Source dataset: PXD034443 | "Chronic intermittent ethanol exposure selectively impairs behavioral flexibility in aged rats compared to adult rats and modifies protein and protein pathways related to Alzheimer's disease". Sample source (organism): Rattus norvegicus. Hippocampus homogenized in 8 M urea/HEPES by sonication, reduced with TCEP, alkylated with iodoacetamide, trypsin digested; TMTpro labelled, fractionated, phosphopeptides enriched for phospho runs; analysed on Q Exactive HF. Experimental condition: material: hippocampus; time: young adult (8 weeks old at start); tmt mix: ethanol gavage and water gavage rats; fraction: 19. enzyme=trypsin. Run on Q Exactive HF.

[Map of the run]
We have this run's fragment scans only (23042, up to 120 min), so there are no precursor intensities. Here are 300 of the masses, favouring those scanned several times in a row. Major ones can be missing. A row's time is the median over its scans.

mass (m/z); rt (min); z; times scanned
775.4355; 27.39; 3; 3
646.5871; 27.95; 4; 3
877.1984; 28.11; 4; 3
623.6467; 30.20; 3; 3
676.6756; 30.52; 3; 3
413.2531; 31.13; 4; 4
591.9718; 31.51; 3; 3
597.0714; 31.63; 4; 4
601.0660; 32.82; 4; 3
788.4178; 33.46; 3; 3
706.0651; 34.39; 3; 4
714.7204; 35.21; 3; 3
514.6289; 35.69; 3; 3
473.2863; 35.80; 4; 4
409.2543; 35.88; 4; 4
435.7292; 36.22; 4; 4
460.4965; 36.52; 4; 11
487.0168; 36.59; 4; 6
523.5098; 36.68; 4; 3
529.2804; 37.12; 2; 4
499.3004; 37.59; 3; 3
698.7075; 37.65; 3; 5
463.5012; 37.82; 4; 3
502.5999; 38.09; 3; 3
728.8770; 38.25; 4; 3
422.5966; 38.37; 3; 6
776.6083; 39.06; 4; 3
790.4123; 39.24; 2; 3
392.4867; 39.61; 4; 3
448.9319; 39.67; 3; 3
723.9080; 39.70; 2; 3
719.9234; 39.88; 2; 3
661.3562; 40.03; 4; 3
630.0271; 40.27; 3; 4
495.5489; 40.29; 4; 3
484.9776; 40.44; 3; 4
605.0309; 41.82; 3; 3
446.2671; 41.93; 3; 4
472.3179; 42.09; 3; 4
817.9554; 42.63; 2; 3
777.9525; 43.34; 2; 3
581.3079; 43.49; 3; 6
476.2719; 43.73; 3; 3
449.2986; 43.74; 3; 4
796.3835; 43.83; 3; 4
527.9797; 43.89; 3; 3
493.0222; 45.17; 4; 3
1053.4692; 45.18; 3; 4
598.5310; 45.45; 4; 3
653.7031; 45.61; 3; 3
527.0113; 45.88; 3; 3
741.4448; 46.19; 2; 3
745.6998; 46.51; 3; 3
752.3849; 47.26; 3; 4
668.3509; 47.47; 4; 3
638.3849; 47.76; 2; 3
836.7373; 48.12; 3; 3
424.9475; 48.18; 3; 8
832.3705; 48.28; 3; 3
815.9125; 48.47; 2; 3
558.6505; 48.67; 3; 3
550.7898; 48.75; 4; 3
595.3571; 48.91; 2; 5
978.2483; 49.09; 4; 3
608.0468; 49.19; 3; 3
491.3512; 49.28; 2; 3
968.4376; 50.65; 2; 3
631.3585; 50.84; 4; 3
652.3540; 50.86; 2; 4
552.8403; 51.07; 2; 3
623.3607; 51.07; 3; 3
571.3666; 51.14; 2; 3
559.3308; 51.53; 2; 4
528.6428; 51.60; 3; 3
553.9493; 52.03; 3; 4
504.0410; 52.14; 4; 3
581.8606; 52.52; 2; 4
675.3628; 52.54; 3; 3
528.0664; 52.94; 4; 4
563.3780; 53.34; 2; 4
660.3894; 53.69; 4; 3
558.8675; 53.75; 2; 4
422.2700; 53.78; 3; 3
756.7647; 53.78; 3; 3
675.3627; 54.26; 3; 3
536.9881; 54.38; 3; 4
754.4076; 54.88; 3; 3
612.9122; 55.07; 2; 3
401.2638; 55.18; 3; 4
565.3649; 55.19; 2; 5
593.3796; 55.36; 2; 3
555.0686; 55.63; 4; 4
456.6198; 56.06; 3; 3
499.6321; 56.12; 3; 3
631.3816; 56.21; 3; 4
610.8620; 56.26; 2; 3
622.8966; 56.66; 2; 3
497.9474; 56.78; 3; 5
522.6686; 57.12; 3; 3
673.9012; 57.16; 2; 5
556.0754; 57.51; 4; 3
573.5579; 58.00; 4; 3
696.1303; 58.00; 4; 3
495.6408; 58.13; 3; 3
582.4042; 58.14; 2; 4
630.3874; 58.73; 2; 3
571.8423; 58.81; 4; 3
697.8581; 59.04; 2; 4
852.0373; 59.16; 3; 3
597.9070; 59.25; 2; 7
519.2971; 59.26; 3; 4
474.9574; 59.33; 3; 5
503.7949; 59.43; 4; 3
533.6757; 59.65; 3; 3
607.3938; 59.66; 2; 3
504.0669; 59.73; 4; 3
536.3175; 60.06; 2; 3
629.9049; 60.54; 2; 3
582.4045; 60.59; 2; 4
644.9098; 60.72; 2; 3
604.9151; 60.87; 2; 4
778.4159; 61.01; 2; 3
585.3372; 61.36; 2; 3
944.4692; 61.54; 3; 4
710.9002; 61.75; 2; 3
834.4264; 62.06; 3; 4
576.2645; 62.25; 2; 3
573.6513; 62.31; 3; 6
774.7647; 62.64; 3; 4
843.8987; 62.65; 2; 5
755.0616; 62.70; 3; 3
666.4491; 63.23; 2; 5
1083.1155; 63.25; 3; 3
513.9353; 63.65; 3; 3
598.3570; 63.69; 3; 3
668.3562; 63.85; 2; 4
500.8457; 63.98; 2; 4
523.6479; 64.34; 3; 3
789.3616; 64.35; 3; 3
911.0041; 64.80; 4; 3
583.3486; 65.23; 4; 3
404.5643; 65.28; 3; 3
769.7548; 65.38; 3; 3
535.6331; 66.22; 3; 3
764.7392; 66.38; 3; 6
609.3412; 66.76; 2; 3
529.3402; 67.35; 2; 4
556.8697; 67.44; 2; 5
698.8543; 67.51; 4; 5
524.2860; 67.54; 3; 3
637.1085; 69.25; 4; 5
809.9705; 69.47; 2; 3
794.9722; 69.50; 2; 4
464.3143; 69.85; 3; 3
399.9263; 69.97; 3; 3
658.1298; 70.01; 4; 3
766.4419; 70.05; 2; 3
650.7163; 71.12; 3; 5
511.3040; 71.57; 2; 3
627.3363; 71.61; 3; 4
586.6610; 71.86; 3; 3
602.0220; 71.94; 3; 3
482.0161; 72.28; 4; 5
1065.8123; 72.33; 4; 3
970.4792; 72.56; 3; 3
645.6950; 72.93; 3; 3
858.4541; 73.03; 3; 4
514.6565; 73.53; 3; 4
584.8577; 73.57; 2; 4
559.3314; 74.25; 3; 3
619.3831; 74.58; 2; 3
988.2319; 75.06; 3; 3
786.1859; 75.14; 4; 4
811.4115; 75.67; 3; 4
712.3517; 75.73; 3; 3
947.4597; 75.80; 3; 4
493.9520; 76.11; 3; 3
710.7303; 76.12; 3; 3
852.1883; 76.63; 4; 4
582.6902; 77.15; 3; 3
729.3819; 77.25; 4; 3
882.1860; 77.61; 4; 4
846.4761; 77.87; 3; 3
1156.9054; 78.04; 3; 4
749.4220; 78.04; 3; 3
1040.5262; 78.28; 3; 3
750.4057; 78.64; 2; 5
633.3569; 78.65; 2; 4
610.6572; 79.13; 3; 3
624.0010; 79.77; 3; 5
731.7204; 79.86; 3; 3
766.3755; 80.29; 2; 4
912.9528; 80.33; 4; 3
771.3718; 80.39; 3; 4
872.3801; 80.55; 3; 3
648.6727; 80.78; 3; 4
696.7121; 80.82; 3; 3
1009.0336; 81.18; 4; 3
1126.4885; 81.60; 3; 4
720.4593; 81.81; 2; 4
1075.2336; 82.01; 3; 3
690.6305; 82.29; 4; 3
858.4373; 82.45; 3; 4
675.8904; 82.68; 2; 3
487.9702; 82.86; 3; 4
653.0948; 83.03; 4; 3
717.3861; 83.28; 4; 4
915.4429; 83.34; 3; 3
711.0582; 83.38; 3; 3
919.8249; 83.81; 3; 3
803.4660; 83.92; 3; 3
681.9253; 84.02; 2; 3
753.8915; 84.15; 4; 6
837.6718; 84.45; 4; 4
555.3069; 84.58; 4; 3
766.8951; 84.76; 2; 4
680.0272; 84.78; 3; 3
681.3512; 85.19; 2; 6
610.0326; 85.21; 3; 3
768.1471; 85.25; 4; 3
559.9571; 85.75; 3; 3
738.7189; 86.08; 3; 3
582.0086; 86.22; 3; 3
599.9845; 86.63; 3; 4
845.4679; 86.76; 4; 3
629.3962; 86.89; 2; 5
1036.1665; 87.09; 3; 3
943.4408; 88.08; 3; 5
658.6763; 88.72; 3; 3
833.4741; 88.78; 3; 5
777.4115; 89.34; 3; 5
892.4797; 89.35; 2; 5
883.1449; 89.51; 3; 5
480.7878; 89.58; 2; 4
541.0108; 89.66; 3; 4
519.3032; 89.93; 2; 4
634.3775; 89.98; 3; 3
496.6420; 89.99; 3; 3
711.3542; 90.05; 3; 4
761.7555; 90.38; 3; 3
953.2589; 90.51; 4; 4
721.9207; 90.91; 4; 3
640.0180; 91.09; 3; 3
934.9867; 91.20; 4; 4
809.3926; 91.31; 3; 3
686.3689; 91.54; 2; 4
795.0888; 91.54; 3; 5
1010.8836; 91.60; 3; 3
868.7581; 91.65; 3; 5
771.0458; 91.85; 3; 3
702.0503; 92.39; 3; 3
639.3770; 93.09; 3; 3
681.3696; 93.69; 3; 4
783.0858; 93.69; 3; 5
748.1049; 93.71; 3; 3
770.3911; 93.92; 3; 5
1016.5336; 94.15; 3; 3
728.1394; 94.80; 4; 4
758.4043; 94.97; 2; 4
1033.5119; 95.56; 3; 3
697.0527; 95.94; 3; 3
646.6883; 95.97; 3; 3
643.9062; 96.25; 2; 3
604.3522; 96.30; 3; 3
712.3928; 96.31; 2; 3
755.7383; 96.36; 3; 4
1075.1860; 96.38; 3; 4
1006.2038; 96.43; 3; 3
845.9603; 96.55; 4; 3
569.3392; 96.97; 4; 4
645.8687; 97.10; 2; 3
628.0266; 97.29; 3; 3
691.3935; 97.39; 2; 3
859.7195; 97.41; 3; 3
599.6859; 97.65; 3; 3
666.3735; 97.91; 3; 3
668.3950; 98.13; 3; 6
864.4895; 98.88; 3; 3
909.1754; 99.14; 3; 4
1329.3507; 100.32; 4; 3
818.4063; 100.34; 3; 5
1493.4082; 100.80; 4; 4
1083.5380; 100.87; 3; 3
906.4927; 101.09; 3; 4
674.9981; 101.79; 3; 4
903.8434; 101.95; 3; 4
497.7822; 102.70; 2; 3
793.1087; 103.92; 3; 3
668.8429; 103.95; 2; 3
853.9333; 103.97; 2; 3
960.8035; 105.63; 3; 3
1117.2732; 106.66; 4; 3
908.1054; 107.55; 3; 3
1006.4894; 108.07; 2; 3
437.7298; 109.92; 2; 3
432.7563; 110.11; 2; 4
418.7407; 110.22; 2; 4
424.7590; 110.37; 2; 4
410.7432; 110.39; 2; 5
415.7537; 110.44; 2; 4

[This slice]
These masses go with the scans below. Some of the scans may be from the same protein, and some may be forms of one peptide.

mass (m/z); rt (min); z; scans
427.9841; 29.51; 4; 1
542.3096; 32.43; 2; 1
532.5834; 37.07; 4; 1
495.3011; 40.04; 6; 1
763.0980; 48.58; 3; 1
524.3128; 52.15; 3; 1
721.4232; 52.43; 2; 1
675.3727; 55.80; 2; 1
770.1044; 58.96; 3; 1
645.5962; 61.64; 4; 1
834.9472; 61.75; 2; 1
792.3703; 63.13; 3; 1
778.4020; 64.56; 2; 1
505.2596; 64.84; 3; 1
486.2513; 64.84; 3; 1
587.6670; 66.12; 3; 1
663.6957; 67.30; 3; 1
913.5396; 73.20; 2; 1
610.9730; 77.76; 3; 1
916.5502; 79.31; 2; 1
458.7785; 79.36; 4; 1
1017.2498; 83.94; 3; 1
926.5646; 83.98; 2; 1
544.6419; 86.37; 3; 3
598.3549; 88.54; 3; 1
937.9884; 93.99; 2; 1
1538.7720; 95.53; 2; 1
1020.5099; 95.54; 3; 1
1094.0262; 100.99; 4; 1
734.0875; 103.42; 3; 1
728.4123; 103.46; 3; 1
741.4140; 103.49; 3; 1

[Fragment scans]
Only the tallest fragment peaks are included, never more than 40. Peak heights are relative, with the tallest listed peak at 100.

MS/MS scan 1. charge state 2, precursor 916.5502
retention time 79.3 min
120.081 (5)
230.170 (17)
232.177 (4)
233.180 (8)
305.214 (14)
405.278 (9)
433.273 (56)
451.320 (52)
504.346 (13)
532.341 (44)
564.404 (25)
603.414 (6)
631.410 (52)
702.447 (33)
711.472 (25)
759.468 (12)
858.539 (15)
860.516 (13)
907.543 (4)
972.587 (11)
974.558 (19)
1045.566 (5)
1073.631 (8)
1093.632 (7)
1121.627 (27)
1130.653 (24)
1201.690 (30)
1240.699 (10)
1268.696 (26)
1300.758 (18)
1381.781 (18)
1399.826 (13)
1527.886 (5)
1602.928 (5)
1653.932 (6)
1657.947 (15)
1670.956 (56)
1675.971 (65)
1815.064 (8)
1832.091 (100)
Leading candidate: [+304.2071]-QVVAGTNFFIK[+304.2071]
ID confidence: confident
Interpreted peaks: prec 1832.091; b1 433.273; b3 631.410; y1 451.320; b2 532.341; b4 702.447; y8 1201.690; b8 1121.627; b9 1268.696; y3 711.472; y2 564.404; y7 1130.653; b7 974.558; y9 1300.758; b10 1381.781; y4 858.539; cleaved tag 305.214; a2 504.346; y10 1399.826; b6 860.516; b5 759.468; y5 972.587; a9 1240.699; a1 405.278; y6 1073.631; a8 1093.632; a3 603.414; Imm-F 120.081; prec-H2O++ 907.543

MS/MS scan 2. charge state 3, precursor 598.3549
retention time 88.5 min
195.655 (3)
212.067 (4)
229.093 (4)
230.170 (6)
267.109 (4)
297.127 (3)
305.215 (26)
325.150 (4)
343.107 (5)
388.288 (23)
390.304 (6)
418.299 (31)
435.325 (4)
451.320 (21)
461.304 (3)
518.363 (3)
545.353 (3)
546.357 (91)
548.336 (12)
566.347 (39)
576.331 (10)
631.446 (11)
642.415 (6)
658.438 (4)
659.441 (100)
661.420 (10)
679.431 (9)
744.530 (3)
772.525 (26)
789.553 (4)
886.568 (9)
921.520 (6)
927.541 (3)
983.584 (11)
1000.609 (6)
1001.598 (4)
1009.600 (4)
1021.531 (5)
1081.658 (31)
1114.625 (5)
Leading candidate: [+304.2071]-IQLINN[-17.0265]MLDK[+304.2071]
ID confidence: likely
Interpreted peaks: b3 659.441; b2 546.357; y2 566.347; b1 418.299; b4 772.525; cleaved tag 305.215; y1 451.320; y2-H2O 548.336; b6 983.584; a3 631.446; y3-H2O 661.420; b5 886.568; y3 679.431; b3-NH3 642.415; a1 390.304; y6 1021.531; internal NN[-17.0265]M 343.107; b7 1114.625; internal NN[-17.0265] 212.067; internal INN[-17.0265] 325.150; a4 744.530; a2 518.363

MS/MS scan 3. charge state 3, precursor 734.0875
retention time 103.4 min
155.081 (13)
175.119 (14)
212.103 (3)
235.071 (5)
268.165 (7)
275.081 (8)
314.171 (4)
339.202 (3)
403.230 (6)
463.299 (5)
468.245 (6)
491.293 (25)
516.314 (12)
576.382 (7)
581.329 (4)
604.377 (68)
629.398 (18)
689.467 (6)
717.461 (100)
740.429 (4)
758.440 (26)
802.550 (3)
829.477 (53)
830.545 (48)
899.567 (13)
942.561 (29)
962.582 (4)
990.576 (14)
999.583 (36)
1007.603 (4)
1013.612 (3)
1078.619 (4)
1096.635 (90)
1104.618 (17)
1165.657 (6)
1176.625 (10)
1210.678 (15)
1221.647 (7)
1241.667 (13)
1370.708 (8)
Leading candidate: [+304.2071]-WLLLC[+57.0215]NPGLAEIIVER
ID confidence: confident
Interpreted peaks: b3 717.461; y10 1096.635; b2 604.377; y7 829.477; b4 830.545; y9 999.583; y8 942.561; y6 758.440; b1 491.293; y5 629.398; b6 1104.618; y11 1210.678; b5 990.576; y1 175.119; internal PG 155.081; b8-NH3 1241.667; y4 516.314; internal C[+57.0215]N 275.081; y12 1370.708; internal PGL 268.165; a2 576.382; y3 403.230; a3 689.467; internal PGLAE 468.245; a1 463.299; a5 962.582; y10-H2O 1078.619; internal PGLAEI 581.329; internal LAE 314.171; y6-H2O 740.429; a4 802.550; internal NP 212.103; internal PGLA 339.202

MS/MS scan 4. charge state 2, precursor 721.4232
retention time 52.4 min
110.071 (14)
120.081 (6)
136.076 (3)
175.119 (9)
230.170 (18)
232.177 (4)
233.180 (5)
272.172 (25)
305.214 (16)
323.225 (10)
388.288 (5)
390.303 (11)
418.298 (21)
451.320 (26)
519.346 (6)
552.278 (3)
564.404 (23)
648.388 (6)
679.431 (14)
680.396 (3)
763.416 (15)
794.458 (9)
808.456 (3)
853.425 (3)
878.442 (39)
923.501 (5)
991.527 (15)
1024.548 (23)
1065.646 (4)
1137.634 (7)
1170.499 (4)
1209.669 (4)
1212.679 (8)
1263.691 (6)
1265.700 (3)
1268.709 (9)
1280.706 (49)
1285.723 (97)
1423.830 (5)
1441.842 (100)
Leading candidate: [+304.2071]-LTEDDIK[+304.2071]
ID confidence: possible
Other possibilities: [+304.2071]-ITEDDIK[+304.2071] [possible]
Interpreted peaks for the first candidate: prec 1441.842; b5 878.442; y1 451.320; y2 564.404; y6 1024.548; b1 418.298; cleaved tag 305.214; b4 763.416; b6 991.527; y3 679.431; a1 390.303; y4 794.458; b3 648.388; b2 519.346; y5 923.501

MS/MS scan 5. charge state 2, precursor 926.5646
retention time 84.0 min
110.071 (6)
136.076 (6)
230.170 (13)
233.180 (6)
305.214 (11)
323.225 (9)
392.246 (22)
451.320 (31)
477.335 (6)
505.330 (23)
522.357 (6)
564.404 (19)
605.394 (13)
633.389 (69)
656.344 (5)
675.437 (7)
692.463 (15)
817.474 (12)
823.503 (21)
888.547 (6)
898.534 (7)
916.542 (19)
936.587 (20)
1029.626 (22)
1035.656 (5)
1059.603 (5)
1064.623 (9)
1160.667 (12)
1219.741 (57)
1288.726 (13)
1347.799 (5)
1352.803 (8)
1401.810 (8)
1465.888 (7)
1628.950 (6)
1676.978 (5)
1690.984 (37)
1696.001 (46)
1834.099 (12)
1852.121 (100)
Leading candidate: [+304.2071]-SLQPSVLMQLK[+304.2071]
ID confidence: confident
Interpreted peaks: prec 1852.121; b3 633.389; y8 1219.741; y1 451.320; b2 505.330; b7 1029.626; b1 392.246; y4 823.503; y5 936.587; y2 564.404; b6 916.542; y3 692.463; b9 1288.726; a3 605.394; b8 1160.667; b5 817.474; cleaved tag 305.214; b10 1401.810; y3-NH3 675.437; b6-H2O 898.534; a2 477.335; a6 888.547; y6 1035.656; y9 1347.799; internal PSVLMQ 656.344

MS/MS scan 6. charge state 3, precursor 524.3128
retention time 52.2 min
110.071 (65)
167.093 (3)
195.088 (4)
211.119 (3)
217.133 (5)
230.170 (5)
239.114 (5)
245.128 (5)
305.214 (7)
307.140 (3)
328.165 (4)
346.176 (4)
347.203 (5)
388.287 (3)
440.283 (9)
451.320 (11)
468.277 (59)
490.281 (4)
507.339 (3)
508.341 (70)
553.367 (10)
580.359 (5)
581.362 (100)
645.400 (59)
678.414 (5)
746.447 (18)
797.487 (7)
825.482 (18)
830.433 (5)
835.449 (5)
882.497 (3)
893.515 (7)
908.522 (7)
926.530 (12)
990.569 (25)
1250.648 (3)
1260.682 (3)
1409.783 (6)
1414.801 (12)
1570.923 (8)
Leading candidate: [+304.2071]-YIPFTHGK[+304.2071]
ID confidence: confident
Interpreted peaks: b2 581.362; y2 508.341; Imm-H 110.071; y3 645.400; b1 468.277; y6 990.569; b4 825.482; y4 746.447; b5 926.530; y1 451.320; a2 553.367; a1 440.283; prec 1570.923; cleaved tag 305.214; a4 797.487; b5-H2O 908.522; y5 893.515; internal TH 239.114; b3 678.414; internal PF-CO 217.133; internal PF 245.128; internal HG 195.088; internal PFT-H2O 328.165; internal PFT 346.176; internal HG-CO 167.093; internal TH-CO 211.119

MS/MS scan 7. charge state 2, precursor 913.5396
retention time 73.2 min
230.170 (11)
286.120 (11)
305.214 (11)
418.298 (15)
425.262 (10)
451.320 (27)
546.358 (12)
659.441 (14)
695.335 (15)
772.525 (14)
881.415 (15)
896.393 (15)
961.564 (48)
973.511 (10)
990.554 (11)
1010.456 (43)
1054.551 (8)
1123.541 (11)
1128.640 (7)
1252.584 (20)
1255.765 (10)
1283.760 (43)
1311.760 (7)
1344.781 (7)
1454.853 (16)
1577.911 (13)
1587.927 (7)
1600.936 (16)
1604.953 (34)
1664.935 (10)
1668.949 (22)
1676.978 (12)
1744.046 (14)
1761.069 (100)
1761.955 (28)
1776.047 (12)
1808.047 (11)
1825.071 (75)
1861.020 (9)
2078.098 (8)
Leading candidate: [+304.2071]-IQLINNM[+15.9949]LDK[+304.2071]
ID confidence: probable
Interpreted peaks: y1 451.320; b1 418.298; b4 772.525; b3 659.441; b2 546.358; y6-CH4SO 990.554; cleaved tag 305.214; y6 1054.551; b9-CH4SO 1311.760; y9-CH4SO 1344.781

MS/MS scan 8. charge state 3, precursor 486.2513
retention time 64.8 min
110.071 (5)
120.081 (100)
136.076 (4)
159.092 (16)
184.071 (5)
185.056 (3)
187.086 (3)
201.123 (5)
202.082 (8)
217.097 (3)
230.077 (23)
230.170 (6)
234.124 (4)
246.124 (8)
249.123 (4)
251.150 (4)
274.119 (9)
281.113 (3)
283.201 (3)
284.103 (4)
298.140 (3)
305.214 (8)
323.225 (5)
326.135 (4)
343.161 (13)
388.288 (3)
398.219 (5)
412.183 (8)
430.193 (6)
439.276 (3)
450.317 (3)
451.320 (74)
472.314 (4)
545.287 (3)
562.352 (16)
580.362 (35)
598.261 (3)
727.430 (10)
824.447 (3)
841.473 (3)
Leading candidate: NDISWNFEK[+304.2071]
ID confidence: confident
Interpreted peaks: Imm-F 120.081; y1 451.320; y2 580.362; b2 230.077; Imm-W 159.092; y2-H2O 562.352; b3 343.161; y3 727.430; internal SW 274.119; internal SW-CO 246.124; a2 202.082; cleaved tag 305.214; b4-H2O 412.183; b4 430.193; internal IS 201.123; b3-NH3 326.135; y4-NH3 824.447; y4 841.473; b5-H2O 598.261

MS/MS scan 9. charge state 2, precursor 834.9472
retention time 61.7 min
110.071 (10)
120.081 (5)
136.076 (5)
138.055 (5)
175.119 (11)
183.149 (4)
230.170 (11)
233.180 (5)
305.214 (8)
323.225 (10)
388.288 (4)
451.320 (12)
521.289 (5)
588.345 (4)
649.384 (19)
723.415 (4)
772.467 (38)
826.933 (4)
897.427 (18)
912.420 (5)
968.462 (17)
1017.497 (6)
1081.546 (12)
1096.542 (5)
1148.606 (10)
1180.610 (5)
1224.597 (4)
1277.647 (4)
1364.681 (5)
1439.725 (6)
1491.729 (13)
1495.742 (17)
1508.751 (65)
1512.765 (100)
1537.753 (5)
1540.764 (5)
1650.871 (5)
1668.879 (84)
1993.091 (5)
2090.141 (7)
Leading candidate: [+304.2071]-SEFNDAIVISNR
ID confidence: confident
Interpreted peaks: prec 1668.879; y7 772.467; b5 897.427; b6 968.462; b7 1081.546; y1 175.119; y10 1148.606; cleaved tag 305.214; b2 521.289; Imm-F 120.081; b8 1180.610; y11 1277.647; y5 588.345

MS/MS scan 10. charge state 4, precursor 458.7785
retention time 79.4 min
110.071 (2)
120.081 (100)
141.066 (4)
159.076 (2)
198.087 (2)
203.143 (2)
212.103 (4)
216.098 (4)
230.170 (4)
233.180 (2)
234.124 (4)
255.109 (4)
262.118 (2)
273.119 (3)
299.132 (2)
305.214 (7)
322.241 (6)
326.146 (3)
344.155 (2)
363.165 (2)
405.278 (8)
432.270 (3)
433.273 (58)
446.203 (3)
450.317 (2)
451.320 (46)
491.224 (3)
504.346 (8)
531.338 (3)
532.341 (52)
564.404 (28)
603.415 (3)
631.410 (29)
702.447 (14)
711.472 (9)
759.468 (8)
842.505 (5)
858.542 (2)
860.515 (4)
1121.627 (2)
Same neutral mass as scan 1, in a different charge state and at about the same time. The peaks in common include that scan's b4, b5, b6, b8, y1, y2, y3 and y4.
Leading candidate: [+304.2071]-QVVAGTNFFIK[+304.2071]
ID confidence: confident
Interpreted peaks: Imm-F 120.081; b1 433.273; b2 532.341; y1 451.320; b3 631.410; y2 564.404; b4 702.447; y3 711.472; a2 504.346; b5 759.468; a1 405.278; cleaved tag 305.214; b6-H2O 842.505; internal GTN-H2O 255.109; internal NF-CO 234.124; internal TN 216.098; b6 860.515; internal GT-H2O 141.066; a3 603.415; internal GTN 273.119; internal AGTN 344.155; internal TN-H2O 198.087; internal NF 262.118; internal GT 159.076; y4 858.542; internal TNF 363.165; b8 1121.627

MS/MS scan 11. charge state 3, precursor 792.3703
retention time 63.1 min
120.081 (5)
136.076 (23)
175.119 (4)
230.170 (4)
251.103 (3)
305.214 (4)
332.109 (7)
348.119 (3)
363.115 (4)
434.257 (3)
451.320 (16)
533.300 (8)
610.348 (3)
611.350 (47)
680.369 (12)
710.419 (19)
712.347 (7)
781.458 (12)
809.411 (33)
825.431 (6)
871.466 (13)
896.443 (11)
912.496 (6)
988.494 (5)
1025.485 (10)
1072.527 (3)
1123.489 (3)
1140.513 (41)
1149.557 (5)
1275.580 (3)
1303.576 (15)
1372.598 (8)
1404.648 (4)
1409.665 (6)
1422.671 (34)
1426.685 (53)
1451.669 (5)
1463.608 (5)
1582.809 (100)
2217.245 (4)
Leading candidate: [+304.2071]-NNFESEDYC[+57.0215]MAVC[+57.0215]K[+304.2071]
ID confidence: confident
Interpreted peaks: y2 611.350; b7 1140.513; b4 809.411; Imm-Y 136.076; y3 710.419; y1 451.320; b8 1303.576; y4 781.458; b3 680.369; b5 896.443; b6 1025.485; b2 533.300; internal SED 332.109; y5 912.496; b9 1463.608; Imm-F 120.081; internal C[+57.0215]MA 363.115; cleaved tag 305.214; b7-NH3 1123.489; y6 1072.527; a8 1275.580

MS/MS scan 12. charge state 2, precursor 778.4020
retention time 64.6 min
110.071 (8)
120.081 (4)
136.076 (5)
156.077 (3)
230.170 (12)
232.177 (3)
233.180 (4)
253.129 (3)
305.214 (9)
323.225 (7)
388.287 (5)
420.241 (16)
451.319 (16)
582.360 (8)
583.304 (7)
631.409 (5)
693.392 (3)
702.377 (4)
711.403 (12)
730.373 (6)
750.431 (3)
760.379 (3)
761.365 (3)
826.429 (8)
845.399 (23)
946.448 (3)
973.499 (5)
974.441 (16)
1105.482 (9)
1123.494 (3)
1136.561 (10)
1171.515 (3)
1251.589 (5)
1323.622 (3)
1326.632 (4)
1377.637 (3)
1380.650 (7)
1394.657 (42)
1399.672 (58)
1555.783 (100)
Leading candidate: [+304.2071]-DYFDEMK[+304.2071]
ID confidence: confident
Interpreted peaks: b4 845.399; b1 420.241; y1 451.319; b5 974.441; y3 711.403; y6 1136.561; b6 1105.482; cleaved tag 305.214; y2 582.360; y4 826.429; b2 583.304; b3 730.373; y5 973.499; Imm-Y 136.076; a3 702.377; Imm-F 120.081; y3-H2O 693.392; a5 946.448

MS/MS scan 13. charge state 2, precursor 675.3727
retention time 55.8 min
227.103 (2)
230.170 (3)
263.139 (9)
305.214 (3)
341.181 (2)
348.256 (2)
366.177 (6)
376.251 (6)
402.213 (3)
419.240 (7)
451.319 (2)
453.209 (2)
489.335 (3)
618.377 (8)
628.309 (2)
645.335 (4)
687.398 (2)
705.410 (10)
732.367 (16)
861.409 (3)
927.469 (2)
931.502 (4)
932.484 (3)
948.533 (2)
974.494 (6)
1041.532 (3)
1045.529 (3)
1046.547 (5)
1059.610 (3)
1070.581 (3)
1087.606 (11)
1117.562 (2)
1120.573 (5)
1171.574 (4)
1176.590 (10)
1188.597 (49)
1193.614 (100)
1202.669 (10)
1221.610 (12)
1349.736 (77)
Leading candidate: [+304.2071]-ALESPERPF
ID confidence: confident
Interpreted peaks: prec 1349.736; y6 732.367; b7 1087.606; b4 705.410; y2 263.139; b3 618.377; y3 419.240; b1 376.251; y8 974.494; y5 645.335; b6 931.502; b2 489.335; a7 1059.610; y7 861.409; y3-NH3 402.213; cleaved tag 305.214; b7-NH3 1070.581; a1 348.256; b4-H2O 687.398; y5-NH3 628.309

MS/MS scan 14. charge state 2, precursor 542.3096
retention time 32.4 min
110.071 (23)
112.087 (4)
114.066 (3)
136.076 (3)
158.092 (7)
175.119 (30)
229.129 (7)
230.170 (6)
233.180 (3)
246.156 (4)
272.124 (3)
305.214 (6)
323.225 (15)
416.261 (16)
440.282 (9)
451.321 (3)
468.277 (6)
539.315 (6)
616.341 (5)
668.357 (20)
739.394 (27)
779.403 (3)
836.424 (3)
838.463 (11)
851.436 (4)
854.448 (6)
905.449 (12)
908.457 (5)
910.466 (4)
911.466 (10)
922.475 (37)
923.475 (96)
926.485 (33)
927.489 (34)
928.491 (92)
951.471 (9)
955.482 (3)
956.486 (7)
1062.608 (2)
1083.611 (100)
Leading candidate: [+304.2071]-YAEAVAR
ID confidence: confident
Interpreted peaks: prec 1083.611; y1 175.119; b4 739.394; b3 668.357; y4 416.261; b5 838.463; a1 440.282; y1-NH3 158.092; y2-NH3 229.129; cleaved tag 305.214; b1 468.277; b2 539.315; y6 616.341; Imm-R-NH3 112.087; y2 246.156; internal AEA 272.124; Imm-Y 136.076

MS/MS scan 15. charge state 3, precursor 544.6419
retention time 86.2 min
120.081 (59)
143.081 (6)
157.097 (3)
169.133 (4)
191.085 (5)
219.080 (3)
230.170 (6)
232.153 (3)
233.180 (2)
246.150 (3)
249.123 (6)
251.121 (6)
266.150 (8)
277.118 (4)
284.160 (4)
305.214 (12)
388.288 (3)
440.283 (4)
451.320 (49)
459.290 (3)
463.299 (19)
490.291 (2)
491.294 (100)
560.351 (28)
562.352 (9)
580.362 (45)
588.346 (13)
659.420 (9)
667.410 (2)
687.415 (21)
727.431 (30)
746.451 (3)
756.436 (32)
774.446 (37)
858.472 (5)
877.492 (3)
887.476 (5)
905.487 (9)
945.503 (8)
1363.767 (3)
Leading candidate: [+304.2071]-WPVSMFEK[+304.2071]
ID confidence: confident
Interpreted peaks: b1 491.294; Imm-F 120.081; y1 451.320; y2 580.362; b4 774.446; b4-H2O 756.436; y3 727.431; a2 560.351; b3 687.415; a1 463.299; b2 588.346; cleaved tag 305.214; b5 905.487; y2-H2O 562.352; a3 659.420; internal PVS-H2O 266.150; y5 945.503; internal FE-CO 249.123; internal SM-CO 191.085; b5-H2O 887.476; y4 858.472; internal FE 277.118; internal PVS 284.160; a4 746.451; internal SM 219.080; a5 877.492

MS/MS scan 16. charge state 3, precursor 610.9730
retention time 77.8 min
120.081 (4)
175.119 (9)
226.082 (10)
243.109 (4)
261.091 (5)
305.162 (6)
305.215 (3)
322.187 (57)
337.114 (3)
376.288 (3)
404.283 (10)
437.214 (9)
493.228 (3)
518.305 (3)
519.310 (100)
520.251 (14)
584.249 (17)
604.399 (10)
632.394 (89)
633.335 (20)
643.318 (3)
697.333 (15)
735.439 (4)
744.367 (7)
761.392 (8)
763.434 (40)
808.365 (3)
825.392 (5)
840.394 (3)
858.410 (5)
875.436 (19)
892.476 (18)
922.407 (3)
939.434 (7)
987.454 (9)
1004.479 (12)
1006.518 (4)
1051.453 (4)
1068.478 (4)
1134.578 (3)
Leading candidate: [+304.2071]-VDIMENQIM[+15.9949]DFR
ID confidence: confident
Interpreted peaks: b2 519.310; b3 632.394; y2 322.187; b4 763.434; y5-CH4SO 633.335; y7-CH4SO 875.436; b5 892.476; y4 584.249; y5 697.333; y4-CH4SO 520.251; y8-CH4SO 1004.479; a3 604.399; b1 404.283; y1 175.119; y3 437.214; y6-CH4SO 761.392; y7 939.434; y2-NH3 305.162; y6 825.392; internal ME 261.091; a4 735.439; y8 1068.478; b6 1006.518; internal NQ 243.109; Imm-F 120.081; y8-NH3 1051.453; y6-NH3 808.365; y7-NH3 922.407; cleaved tag 305.215; a1 376.288; b7 1134.578

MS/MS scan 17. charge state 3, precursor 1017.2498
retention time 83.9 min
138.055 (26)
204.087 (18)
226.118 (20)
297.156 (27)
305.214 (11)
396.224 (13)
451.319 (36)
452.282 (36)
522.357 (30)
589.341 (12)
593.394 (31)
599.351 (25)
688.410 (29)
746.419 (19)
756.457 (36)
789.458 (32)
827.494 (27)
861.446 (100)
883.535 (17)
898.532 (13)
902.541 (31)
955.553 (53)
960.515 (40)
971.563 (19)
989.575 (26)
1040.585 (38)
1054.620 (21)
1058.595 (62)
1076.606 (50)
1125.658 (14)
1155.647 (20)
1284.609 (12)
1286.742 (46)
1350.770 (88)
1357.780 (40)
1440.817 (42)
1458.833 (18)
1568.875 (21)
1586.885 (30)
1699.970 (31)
Leading candidate: [+304.2071]-HFVTISSPLATQIPQAVGAAYAAK[+304.2071]
ID confidence: probable
Interpreted peaks: y11 1350.770; b7-H2O 1058.595; y7 955.553; b7 1076.606; b9 1286.742; b11-H2O 1440.817; b10 1357.780; y1 451.319; y4 756.457; b4 789.458; y3 593.394; b13 1699.970; b5 902.541; b12 1586.885; y2 522.357; b3 688.410; y5 827.494; internal PQA 297.156; b6 989.575; y8 1054.620; b12-H2O 1568.875; internal PQ 226.118; b8-H2O 1155.647; b6-H2O 971.563; b11 1458.833; y9 1125.658; internal PQAV 396.224; y6 898.532; b2 589.341; cleaved tag 305.214

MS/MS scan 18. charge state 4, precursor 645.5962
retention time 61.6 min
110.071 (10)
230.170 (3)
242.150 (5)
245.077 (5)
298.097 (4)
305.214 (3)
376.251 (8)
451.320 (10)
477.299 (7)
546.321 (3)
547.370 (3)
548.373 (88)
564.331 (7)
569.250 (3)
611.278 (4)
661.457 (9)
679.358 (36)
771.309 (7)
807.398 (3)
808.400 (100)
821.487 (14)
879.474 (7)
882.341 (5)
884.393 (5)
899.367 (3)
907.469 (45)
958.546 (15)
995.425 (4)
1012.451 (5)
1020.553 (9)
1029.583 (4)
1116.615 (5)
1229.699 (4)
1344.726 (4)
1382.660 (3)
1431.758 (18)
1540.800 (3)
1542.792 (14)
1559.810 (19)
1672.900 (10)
Leading candidate: [+304.2071]-ATSDEVLQSDLSAHC[+57.0215]IPK[+304.2071]
ID confidence: confident
Interpreted peaks: b5 808.400; y2 548.373; b6 907.469; b4 679.358; y11 1559.810; y10 1431.758; y5 958.546; y11-NH3 1542.792; y4 821.487; Imm-H 110.071; y12 1672.900; y1 451.320; y3 661.457; b7 1020.553; b1 376.251; b3 564.331; b2 477.299; a6 879.474; internal LQ 242.150; internal DE 245.077; y7 1116.615; y8 1229.699; y9 1344.726; y6 1029.583; internal HC[+57.0215] 298.097; b3-H2O 546.321; cleaved tag 305.214

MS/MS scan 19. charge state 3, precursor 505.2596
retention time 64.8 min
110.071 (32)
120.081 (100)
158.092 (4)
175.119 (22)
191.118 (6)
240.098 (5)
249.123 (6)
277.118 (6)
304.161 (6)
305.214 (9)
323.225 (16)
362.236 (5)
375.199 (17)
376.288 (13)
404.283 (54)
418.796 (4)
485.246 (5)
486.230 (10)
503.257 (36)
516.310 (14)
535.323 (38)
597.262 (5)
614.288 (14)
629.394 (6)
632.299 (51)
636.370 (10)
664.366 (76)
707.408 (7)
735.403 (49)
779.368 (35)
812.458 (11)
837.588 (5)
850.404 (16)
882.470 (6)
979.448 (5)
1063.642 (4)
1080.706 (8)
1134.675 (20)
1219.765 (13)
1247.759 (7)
Leading candidate: [+304.2071]-VMEAFEQAER
ID confidence: confident
Interpreted peaks: Imm-F 120.081; b3 664.366; b1 404.283; y5 632.299; b4 735.403; b2 535.323; y4 503.257; y6 779.368; y1 175.119; y3 375.199; y7 850.404; y5-H2O 614.288; a1 376.288; a3 636.370; y4-NH3 486.230; cleaved tag 305.214; a4 707.408; y2 304.161; b5 882.470; internal FE-CO 249.123; internal FE 277.118; y4-H2O 485.246; y8 979.448; y1-NH3 158.092

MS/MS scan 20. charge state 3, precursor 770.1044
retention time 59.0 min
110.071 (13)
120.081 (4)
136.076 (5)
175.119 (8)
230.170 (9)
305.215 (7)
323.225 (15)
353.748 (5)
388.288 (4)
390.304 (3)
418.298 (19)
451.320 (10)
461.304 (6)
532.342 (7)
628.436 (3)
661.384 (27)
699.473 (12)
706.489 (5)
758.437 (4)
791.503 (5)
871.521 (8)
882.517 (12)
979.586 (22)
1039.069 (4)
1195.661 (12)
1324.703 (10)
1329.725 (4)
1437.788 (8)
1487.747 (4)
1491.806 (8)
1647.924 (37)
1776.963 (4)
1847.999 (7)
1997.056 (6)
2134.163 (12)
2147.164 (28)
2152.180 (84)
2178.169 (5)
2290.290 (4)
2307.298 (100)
Leading candidate: [+304.2071]-GVAEPLLETDTGDK[+304.2071]VR
ID confidence: confident
Interpreted peaks: y12 1647.924; b4 661.384; y6 979.586; y8 1195.661; y9 1324.703; b6 871.521; y1 175.119; y10 1437.788; cleaved tag 305.215; b3 532.342; y14 1847.999; b2 461.304; y3 706.489; y3++ 353.748; b5 758.437; y13 1776.963; b10 1329.725

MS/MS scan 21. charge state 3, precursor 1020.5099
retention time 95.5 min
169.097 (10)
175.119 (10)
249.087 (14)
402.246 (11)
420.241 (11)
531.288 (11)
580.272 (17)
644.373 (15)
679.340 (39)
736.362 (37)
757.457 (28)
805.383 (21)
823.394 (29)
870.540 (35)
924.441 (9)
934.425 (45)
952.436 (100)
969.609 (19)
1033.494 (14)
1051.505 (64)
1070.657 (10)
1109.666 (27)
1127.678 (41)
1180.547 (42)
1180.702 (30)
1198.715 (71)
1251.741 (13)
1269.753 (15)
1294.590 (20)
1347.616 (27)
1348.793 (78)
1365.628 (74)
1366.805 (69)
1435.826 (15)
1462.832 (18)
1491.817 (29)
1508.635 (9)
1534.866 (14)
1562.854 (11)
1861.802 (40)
Leading candidate: [+304.2071]-DC[+57.0215]VGSEVENAC[+57.0215]AN[-17.0265]PAAGTVILLENLR
ID confidence: likely
Interpreted peaks: b6 952.436; y13-H2O 1348.793; b10 1365.628; y11 1198.715; y13 1366.805; b7 1051.505; b6-H2O 934.425; b8 1180.547; y10 1127.678; b15 1861.802; b3 679.340; b4 736.362; y7 870.540; y11-H2O 1180.702; b5 823.394; y6 757.457; y10-H2O 1109.666; b10-H2O 1347.616; b5-H2O 805.383; b9 1294.590; y8 969.609; b2 580.272; y5 644.373; y12 1269.753; y15 1534.866; b7-H2O 1033.494; y12-H2O 1251.741; y3 402.246; y4 531.288; b1 420.241; y1 175.119; internal PA 169.097; y9 1070.657; b11-NH3 1508.635; a6 924.441

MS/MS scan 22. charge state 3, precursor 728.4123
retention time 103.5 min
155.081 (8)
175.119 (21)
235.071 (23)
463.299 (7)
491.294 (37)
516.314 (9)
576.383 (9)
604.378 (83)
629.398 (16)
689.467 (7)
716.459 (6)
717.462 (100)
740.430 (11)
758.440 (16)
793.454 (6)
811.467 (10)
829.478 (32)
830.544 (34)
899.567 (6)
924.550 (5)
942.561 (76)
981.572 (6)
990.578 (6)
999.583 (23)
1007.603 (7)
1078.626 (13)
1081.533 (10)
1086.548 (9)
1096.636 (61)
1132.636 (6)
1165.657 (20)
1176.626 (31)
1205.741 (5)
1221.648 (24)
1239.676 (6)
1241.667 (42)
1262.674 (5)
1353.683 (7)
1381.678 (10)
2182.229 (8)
Relative to scan 3, this peptide measures about 17.03 Da lighter. Shared peaks include scan 3's y1, y4, y5, y6, y7, y8, y9 and y10. Moved by the same mass: that scan's y12 to 1353.683.
Leading candidate: [+304.2071]-WLLLC[+57.0215]N[-17.0265]PGLAEIIVER
ID confidence: probable
Interpreted peaks: b3 717.462; b2 604.378; y8 942.561; y10 1096.636; b8 1241.667; b1 491.294; b4 830.544; y7 829.478; y11-NH3 1176.626; y9 999.583; y1 175.119; y5 629.398; y6 758.440; y10-H2O 1078.626; y6-H2O 740.430; y7-H2O 811.467; a2 576.383; y4 516.314; internal PG 155.081; a3 689.467; a1 463.299; y12 1353.683; y9-H2O 981.572; b5 990.578; y8-H2O 924.550

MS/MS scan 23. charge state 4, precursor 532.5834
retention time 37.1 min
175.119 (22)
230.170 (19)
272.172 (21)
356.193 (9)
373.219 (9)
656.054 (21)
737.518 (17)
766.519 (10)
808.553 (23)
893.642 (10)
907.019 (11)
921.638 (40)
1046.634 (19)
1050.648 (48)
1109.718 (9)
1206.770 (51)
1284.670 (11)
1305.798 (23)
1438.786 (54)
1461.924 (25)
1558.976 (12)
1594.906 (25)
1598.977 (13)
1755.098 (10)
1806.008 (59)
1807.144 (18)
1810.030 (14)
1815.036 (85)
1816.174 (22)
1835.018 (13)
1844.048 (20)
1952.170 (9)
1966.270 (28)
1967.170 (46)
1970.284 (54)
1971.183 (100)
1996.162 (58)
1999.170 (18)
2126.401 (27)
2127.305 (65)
Leading candidate: [+304.2071]-K[+304.2071]K[+304.2071]YEPPVPTR
ID confidence: probable
Interpreted peaks: prec 2127.305; b4 1461.924; y1 175.119; b1 737.518; b5 1558.976; b7 1755.098; y3 373.219; y3-NH3 356.193

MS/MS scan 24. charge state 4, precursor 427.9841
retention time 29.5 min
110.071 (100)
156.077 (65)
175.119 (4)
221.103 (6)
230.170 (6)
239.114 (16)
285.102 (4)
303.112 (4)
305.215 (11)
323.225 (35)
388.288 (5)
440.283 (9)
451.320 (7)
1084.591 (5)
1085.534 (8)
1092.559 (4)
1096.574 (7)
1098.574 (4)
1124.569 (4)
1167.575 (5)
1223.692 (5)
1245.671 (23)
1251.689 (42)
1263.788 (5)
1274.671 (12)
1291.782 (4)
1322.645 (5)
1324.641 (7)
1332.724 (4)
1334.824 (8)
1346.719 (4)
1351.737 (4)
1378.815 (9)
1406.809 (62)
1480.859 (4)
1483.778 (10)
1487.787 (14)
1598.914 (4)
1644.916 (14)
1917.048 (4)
Leading candidate: unassigned

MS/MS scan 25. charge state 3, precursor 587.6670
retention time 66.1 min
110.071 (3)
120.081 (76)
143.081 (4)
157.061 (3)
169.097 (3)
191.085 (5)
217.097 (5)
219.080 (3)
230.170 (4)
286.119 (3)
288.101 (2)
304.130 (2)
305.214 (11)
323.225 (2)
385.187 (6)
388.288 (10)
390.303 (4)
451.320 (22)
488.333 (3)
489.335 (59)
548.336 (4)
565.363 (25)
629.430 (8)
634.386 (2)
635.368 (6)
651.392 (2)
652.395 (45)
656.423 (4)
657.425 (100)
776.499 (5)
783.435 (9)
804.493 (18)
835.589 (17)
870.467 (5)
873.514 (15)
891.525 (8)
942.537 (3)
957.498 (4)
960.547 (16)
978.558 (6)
Leading candidate: [+304.2071]-IAPAFSSMSNK[+304.2071]
ID confidence: confident
Interpreted peaks: b4 657.425; Imm-F 120.081; b2 489.335; y3 652.395; y2 565.363; y1 451.320; b5 804.493; b7-H2O 960.547; b6-H2O 873.514; cleaved tag 305.214; y4 783.435; a4 629.430; b6 891.525; y3-NH3 635.368; b7 978.558; y5 870.467; a5 776.499; internal SM-CO 191.085; y2-NH3 548.336; a1 390.303; y6 957.498; internal SM 219.080; internal AP 169.097; y3-H2O 634.386

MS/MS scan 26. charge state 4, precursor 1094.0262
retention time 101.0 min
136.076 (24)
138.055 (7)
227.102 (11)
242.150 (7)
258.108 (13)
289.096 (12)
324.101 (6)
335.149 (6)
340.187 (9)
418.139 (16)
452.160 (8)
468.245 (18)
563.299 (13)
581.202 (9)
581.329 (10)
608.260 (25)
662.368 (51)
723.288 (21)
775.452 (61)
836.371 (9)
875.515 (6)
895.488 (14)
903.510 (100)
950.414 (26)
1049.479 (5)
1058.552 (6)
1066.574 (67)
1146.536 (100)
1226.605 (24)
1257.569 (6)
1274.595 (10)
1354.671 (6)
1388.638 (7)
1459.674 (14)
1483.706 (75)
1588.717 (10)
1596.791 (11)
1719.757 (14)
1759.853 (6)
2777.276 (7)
Leading candidate: [+304.2071]-EEVLQYC[+57.0215]QEIYPELQITNVMEANQPVNIDSWC[+57.0215]R
ID confidence: confident
Interpreted peaks: y9 1146.536; b5 903.510; b9 1483.706; b6 1066.574; b4 775.452; b3 662.368; y7 950.414; y4 608.260; Imm-Y 136.076; b7 1226.605; y5 723.288; internal PELQ 468.245; internal C[+57.0215]QE 418.139; y14 1719.757; y12 1459.674; internal QE 258.108; b2 563.299; internal C[+57.0215]Q 289.096; b10 1596.791; internal PE 227.102; y10 1274.595; internal PELQI 581.329; y13 1588.717; y6 836.371; internal PEL 340.187; internal YC[+57.0215]QE 581.202; internal QYC[+57.0215] 452.160; internal LQ 242.150; y11 1388.638; b11 1759.853; y10-NH3 1257.569; b8 1354.671; internal YC[+57.0215] 324.101; y2 335.149; a5 875.515; y8 1049.479

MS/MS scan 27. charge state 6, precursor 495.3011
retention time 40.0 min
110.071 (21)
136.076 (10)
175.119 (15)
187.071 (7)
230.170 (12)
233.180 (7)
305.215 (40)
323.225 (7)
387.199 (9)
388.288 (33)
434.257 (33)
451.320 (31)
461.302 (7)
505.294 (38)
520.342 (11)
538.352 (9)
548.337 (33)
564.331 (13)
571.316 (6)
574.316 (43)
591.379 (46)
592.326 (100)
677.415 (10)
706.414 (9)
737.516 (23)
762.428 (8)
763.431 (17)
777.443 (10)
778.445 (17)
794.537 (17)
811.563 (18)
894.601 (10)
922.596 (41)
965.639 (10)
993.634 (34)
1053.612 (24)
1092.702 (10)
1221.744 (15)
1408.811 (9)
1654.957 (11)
Leading candidate: [+304.2071]-K[+304.2071]GQAVELM[+15.9949]K[+304.2071]PHK[+304.2071]PDR
ID confidence: confident
Interpreted peaks: b3 922.596; cleaved tag 305.215; b4 993.634; y6 1053.612; b1 737.516; Imm-H 110.071; b2 794.537; b6 1221.744; y1 175.119; a4 965.639; a3 894.601; b5 1092.702; y3 387.199

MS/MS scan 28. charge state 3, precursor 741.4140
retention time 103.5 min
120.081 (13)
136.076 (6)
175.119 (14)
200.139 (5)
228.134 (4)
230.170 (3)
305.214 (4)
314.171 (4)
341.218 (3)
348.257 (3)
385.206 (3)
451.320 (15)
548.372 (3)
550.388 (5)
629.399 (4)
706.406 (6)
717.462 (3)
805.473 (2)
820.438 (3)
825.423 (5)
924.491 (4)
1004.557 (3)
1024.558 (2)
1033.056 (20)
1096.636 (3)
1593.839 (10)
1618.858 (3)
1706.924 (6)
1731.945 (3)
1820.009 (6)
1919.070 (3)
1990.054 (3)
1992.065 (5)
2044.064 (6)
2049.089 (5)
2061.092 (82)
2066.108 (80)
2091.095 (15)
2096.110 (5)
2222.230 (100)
Leading candidate: [+304.2071]-WLLLC[+57.0215]NPGLAEIIVER with a sodium ion in place of a proton (+21.982 Da) (unlocalised)
ID confidence: possible
Interpreted peaks: prec 2222.230; y1 175.119; b11 1593.839; b12 1706.924; b13 1820.009; y5 629.399; cleaved tag 305.214; y15 1731.945; b14 1919.070; b3 717.462; y14 1618.858

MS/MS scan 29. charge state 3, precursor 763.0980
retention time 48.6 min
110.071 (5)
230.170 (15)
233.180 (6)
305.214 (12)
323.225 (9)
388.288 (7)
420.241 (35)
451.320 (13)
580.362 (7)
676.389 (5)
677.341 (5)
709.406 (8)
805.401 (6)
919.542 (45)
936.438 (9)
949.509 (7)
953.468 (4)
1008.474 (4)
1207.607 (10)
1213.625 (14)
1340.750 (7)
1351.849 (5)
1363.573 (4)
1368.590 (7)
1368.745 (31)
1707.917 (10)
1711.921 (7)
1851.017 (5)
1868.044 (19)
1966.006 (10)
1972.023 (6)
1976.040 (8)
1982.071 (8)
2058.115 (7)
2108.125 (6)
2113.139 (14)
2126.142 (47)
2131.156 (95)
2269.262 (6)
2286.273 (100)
Leading candidate: [+304.2071]-N[+0.9840]QEQMK[+304.2071]PLEEK[+304.2071]
ID confidence: confident
Interpreted peaks: y5 919.542; b1 420.241; b6 1368.745; y10 1868.044; y1 451.320; cleaved tag 305.214; b9 1707.917; b5 936.438; y3 709.406; y2 580.362; a6 1340.750; b4 805.401; y6 1351.849; b3 677.341; y10-NH3 1851.017

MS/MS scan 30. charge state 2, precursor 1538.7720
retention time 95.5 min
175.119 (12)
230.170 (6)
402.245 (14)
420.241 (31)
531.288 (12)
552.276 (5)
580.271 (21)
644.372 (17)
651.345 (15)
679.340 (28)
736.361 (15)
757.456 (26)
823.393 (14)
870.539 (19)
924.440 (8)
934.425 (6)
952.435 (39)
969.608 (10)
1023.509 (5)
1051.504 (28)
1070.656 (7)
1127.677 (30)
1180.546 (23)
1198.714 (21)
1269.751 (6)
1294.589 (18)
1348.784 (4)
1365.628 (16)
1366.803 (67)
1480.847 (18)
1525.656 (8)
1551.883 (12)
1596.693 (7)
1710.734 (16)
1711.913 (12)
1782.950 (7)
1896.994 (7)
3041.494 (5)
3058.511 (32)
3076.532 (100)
Leading candidate: [+304.2071]-DC[+57.0215]VGSEVENAC[+57.0215]ANPAAGTVILLENLR
ID confidence: confident
Interpreted peaks: prec 3076.532; y13 1366.803; b6 952.435; b1 420.241; y10 1127.677; b3 679.340; b7 1051.504; y6 757.456; b8 1180.546; y11 1198.714; b2 580.271; y7 870.539; b9 1294.589; y14 1480.847; y5 644.372; b13 1710.734; b10 1365.628; a3 651.345; b4 736.361; b5 823.393; y3 402.245; y1 175.119; y4 531.288; y15 1551.883; y16 1711.913; y8 969.608; b11 1525.656; a6 924.440; b12 1596.693; y18 1896.994; y17 1782.950; y9 1070.656; y12 1269.751; b6-H2O 934.425; a2 552.276; a7 1023.509; y13-H2O 1348.784

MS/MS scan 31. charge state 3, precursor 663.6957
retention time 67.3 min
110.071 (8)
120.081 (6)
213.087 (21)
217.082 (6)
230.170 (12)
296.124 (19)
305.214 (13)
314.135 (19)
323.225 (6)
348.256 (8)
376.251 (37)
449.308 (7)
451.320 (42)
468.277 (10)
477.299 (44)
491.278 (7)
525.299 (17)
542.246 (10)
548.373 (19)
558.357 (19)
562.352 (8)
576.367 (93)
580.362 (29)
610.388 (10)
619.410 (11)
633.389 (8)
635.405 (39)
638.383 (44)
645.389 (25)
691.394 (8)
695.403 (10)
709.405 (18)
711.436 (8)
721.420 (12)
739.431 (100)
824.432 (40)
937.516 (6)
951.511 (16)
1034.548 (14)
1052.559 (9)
Leading candidate: [+304.2071]-YGLTPDTLDEEK[+304.2071]
ID confidence: confident
Interpreted peaks: b4 739.431; b3 638.383; y1 451.320; y4 824.432; y2 580.362; internal PD 213.087; internal TPD 314.135; internal TPD-H2O 296.124; y3 709.405; b2 525.299; b6 951.511; b7-H2O 1034.548; cleaved tag 305.214; b4-H2O 721.420; a3 610.388; internal PDTLD 542.246; b1 468.277; b7 1052.559; a4 711.436; y3-H2O 691.394; y2-H2O 562.352; internal DT 217.082; y5 937.516

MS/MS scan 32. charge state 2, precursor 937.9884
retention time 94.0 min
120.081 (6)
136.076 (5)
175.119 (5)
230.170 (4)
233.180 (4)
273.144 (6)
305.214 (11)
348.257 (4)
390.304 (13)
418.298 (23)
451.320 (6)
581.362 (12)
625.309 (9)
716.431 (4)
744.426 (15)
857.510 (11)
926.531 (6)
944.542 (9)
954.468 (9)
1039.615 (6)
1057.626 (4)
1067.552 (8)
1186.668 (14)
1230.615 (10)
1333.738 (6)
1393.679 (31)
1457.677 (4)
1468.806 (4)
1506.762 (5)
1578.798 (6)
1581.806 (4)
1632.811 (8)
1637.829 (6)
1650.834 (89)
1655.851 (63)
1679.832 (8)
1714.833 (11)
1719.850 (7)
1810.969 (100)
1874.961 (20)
Leading candidate: [+304.2071]-IYYLSLEFYM[+15.9949]GR
ID confidence: confident
Interpreted peaks: y11-CH4SO 1393.679; b1 418.298; prec 1874.961; b3 744.426; b7 1186.668; a1 390.304; b2 581.362; b4 857.510; cleaved tag 305.214; y10-CH4SO 1230.615; y8-CH4SO 954.468; b5 944.542; y5-CH4SO 625.309; y9-CH4SO 1067.552; Imm-F 120.081; b5-H2O 926.531; b6-H2O 1039.615; b8 1333.738; Imm-Y 136.076; y1 175.119; y11 1457.677; a3 716.431; b6 1057.626

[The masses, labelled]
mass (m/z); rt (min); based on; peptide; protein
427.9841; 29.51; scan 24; unassigned; -
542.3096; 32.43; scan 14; [+304.2071]-YAEAVAR; Pgk1
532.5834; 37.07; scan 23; [+304.2071]-K[+304.2071]K[+304.2071]YEPPVPTR; Psmc1
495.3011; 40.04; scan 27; [+304.2071]-K[+304.2071]GQAVELM[+15.9949]K[+304.2071]PHK[+304.2071]PDR; Ppm1e
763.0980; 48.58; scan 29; [+304.2071]-N[+0.9840]QEQMK[+304.2071]PLEEK[+304.2071]; Psmc1
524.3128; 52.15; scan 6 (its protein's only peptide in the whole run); [+304.2071]-YIPFTHGK[+304.2071]; Rer1 (rests on one peptide)
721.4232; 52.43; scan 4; [+304.2071]-LTEDDIK[+304.2071] (I or L uncertain); Txnl1 (or a close relative)
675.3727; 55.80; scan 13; [+304.2071]-ALESPERPF; Pgk1
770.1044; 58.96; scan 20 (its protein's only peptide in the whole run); [+304.2071]-GVAEPLLETDTGDK[+304.2071]VR; Man2b1 (rests on one peptide)
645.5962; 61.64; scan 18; [+304.2071]-ATSDEVLQSDLSAHC[+57.0215]IPK[+304.2071]; Ppm1e
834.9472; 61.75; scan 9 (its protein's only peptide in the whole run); [+304.2071]-SEFNDAIVISNR; Neurl4 (rests on one peptide)
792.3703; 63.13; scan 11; [+304.2071]-NNFESEDYC[+57.0215]MAVC[+57.0215]K[+304.2071]; Aplp2
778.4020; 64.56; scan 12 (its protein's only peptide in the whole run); [+304.2071]-DYFDEMK[+304.2071]; Snx7 (rests on one peptide)
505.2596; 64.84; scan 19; [+304.2071]-VMEAFEQAER; Bckdha
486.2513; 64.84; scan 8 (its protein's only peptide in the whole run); NDISWNFEK[+304.2071]; Gpx1 (rests on one peptide)
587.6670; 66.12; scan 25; [+304.2071]-IAPAFSSMSNK[+304.2071]; Txnl1
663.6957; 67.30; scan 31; [+304.2071]-YGLTPDTLDEEK[+304.2071]; Tenm2
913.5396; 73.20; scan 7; [+304.2071]-IQLINNM[+15.9949]LDK[+304.2071]; Pgk1
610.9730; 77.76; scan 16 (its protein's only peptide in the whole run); [+304.2071]-VDIMENQIM[+15.9949]DFR; Gstm5 (rests on one peptide)
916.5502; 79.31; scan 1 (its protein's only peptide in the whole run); [+304.2071]-QVVAGTNFFIK[+304.2071]; Cstb (rests on one peptide)
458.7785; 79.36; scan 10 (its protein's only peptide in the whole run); [+304.2071]-QVVAGTNFFIK[+304.2071]; Cstb (rests on one peptide)
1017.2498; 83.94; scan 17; [+304.2071]-HFVTISSPLATQIPQAVGAAYAAK[+304.2071]; Bckdha
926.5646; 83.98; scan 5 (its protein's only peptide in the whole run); [+304.2071]-SLQPSVLMQLK[+304.2071]; Commd5 (rests on one peptide)
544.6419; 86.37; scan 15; [+304.2071]-WPVSMFEK[+304.2071]; Pygb
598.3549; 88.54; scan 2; [+304.2071]-IQLINN[-17.0265]MLDK[+304.2071] (uncertain); Pgk1, if the peptide is right
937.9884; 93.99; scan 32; [+304.2071]-IYYLSLEFYM[+15.9949]GR; Pygb
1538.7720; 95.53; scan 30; [+304.2071]-DC[+57.0215]VGSEVENAC[+57.0215]ANPAAGTVILLENLR; Pgk1
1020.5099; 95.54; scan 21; [+304.2071]-DC[+57.0215]VGSEVENAC[+57.0215]AN[-17.0265]PAAGTVILLENLR (uncertain); Pgk1, if the peptide is right
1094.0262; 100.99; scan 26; [+304.2071]-EEVLQYC[+57.0215]QEIYPELQITNVMEANQPVNIDSWC[+57.0215]R; Aplp2
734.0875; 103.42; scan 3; [+304.2071]-WLLLC[+57.0215]NPGLAEIIVER; Pygb
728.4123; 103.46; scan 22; [+304.2071]-WLLLC[+57.0215]N[-17.0265]PGLAEIIVER; Pygb
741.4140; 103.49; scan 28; [+304.2071]-WLLLC[+57.0215]NPGLAEIIVER plus a sodium ion in place of a proton (+21.982 Da), site not determined (only a guess); Pygb, if the peptide is right

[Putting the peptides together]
- Scans 3, 15, 22 and 32: 3 peptides of Glycogen phosphorylase, brain form (Pygb, P53534). These scans cover residues 83-94, 388-395 and 492-507 of its 838 residues. Scan 28 may belong here too.
- Scans 4 and 25: 2 peptides of Thioredoxin-like protein 1 (Txnl1, Q920J4). These scans cover residues 40-50 and 220-226 of its 289 residues. 1 of the peptides could also come from a close relative.
- Scans 7, 13, 14 and 30: 4 peptides of Phosphoglycerate kinase 1 (Pgk1, P16617). These scans cover residues 98-123, 200-208, 221-230 and 324-330 of its 417 residues. Scans 2 and 21 may belong here too.
- Scans 11 and 26: 2 peptides of Amyloid beta precursor like protein 2 (Aplp2, P15943). These scans cover residues 85-117 and 350-363 of its 765 residues.
- Scans 17 and 19: 2 peptides of 2-oxoisovalerate dehydrogenase subunit alpha, mitochondrial (Bckdha, P11960). These scans cover residues 197-220 and 386-395 of its 441 residues.
- Scans 18 and 27: 2 peptides of Protein phosphatase 1E (Ppm1e, Q80Z30). These scans cover residues 165-182 and 354-368 of its 750 residues.
- Scans 23 and 29: 2 peptides of 26S proteasome regulatory subunit 4 (Psmc1, P62193). These scans cover residues 23-32 and 81-91 of its 440 residues.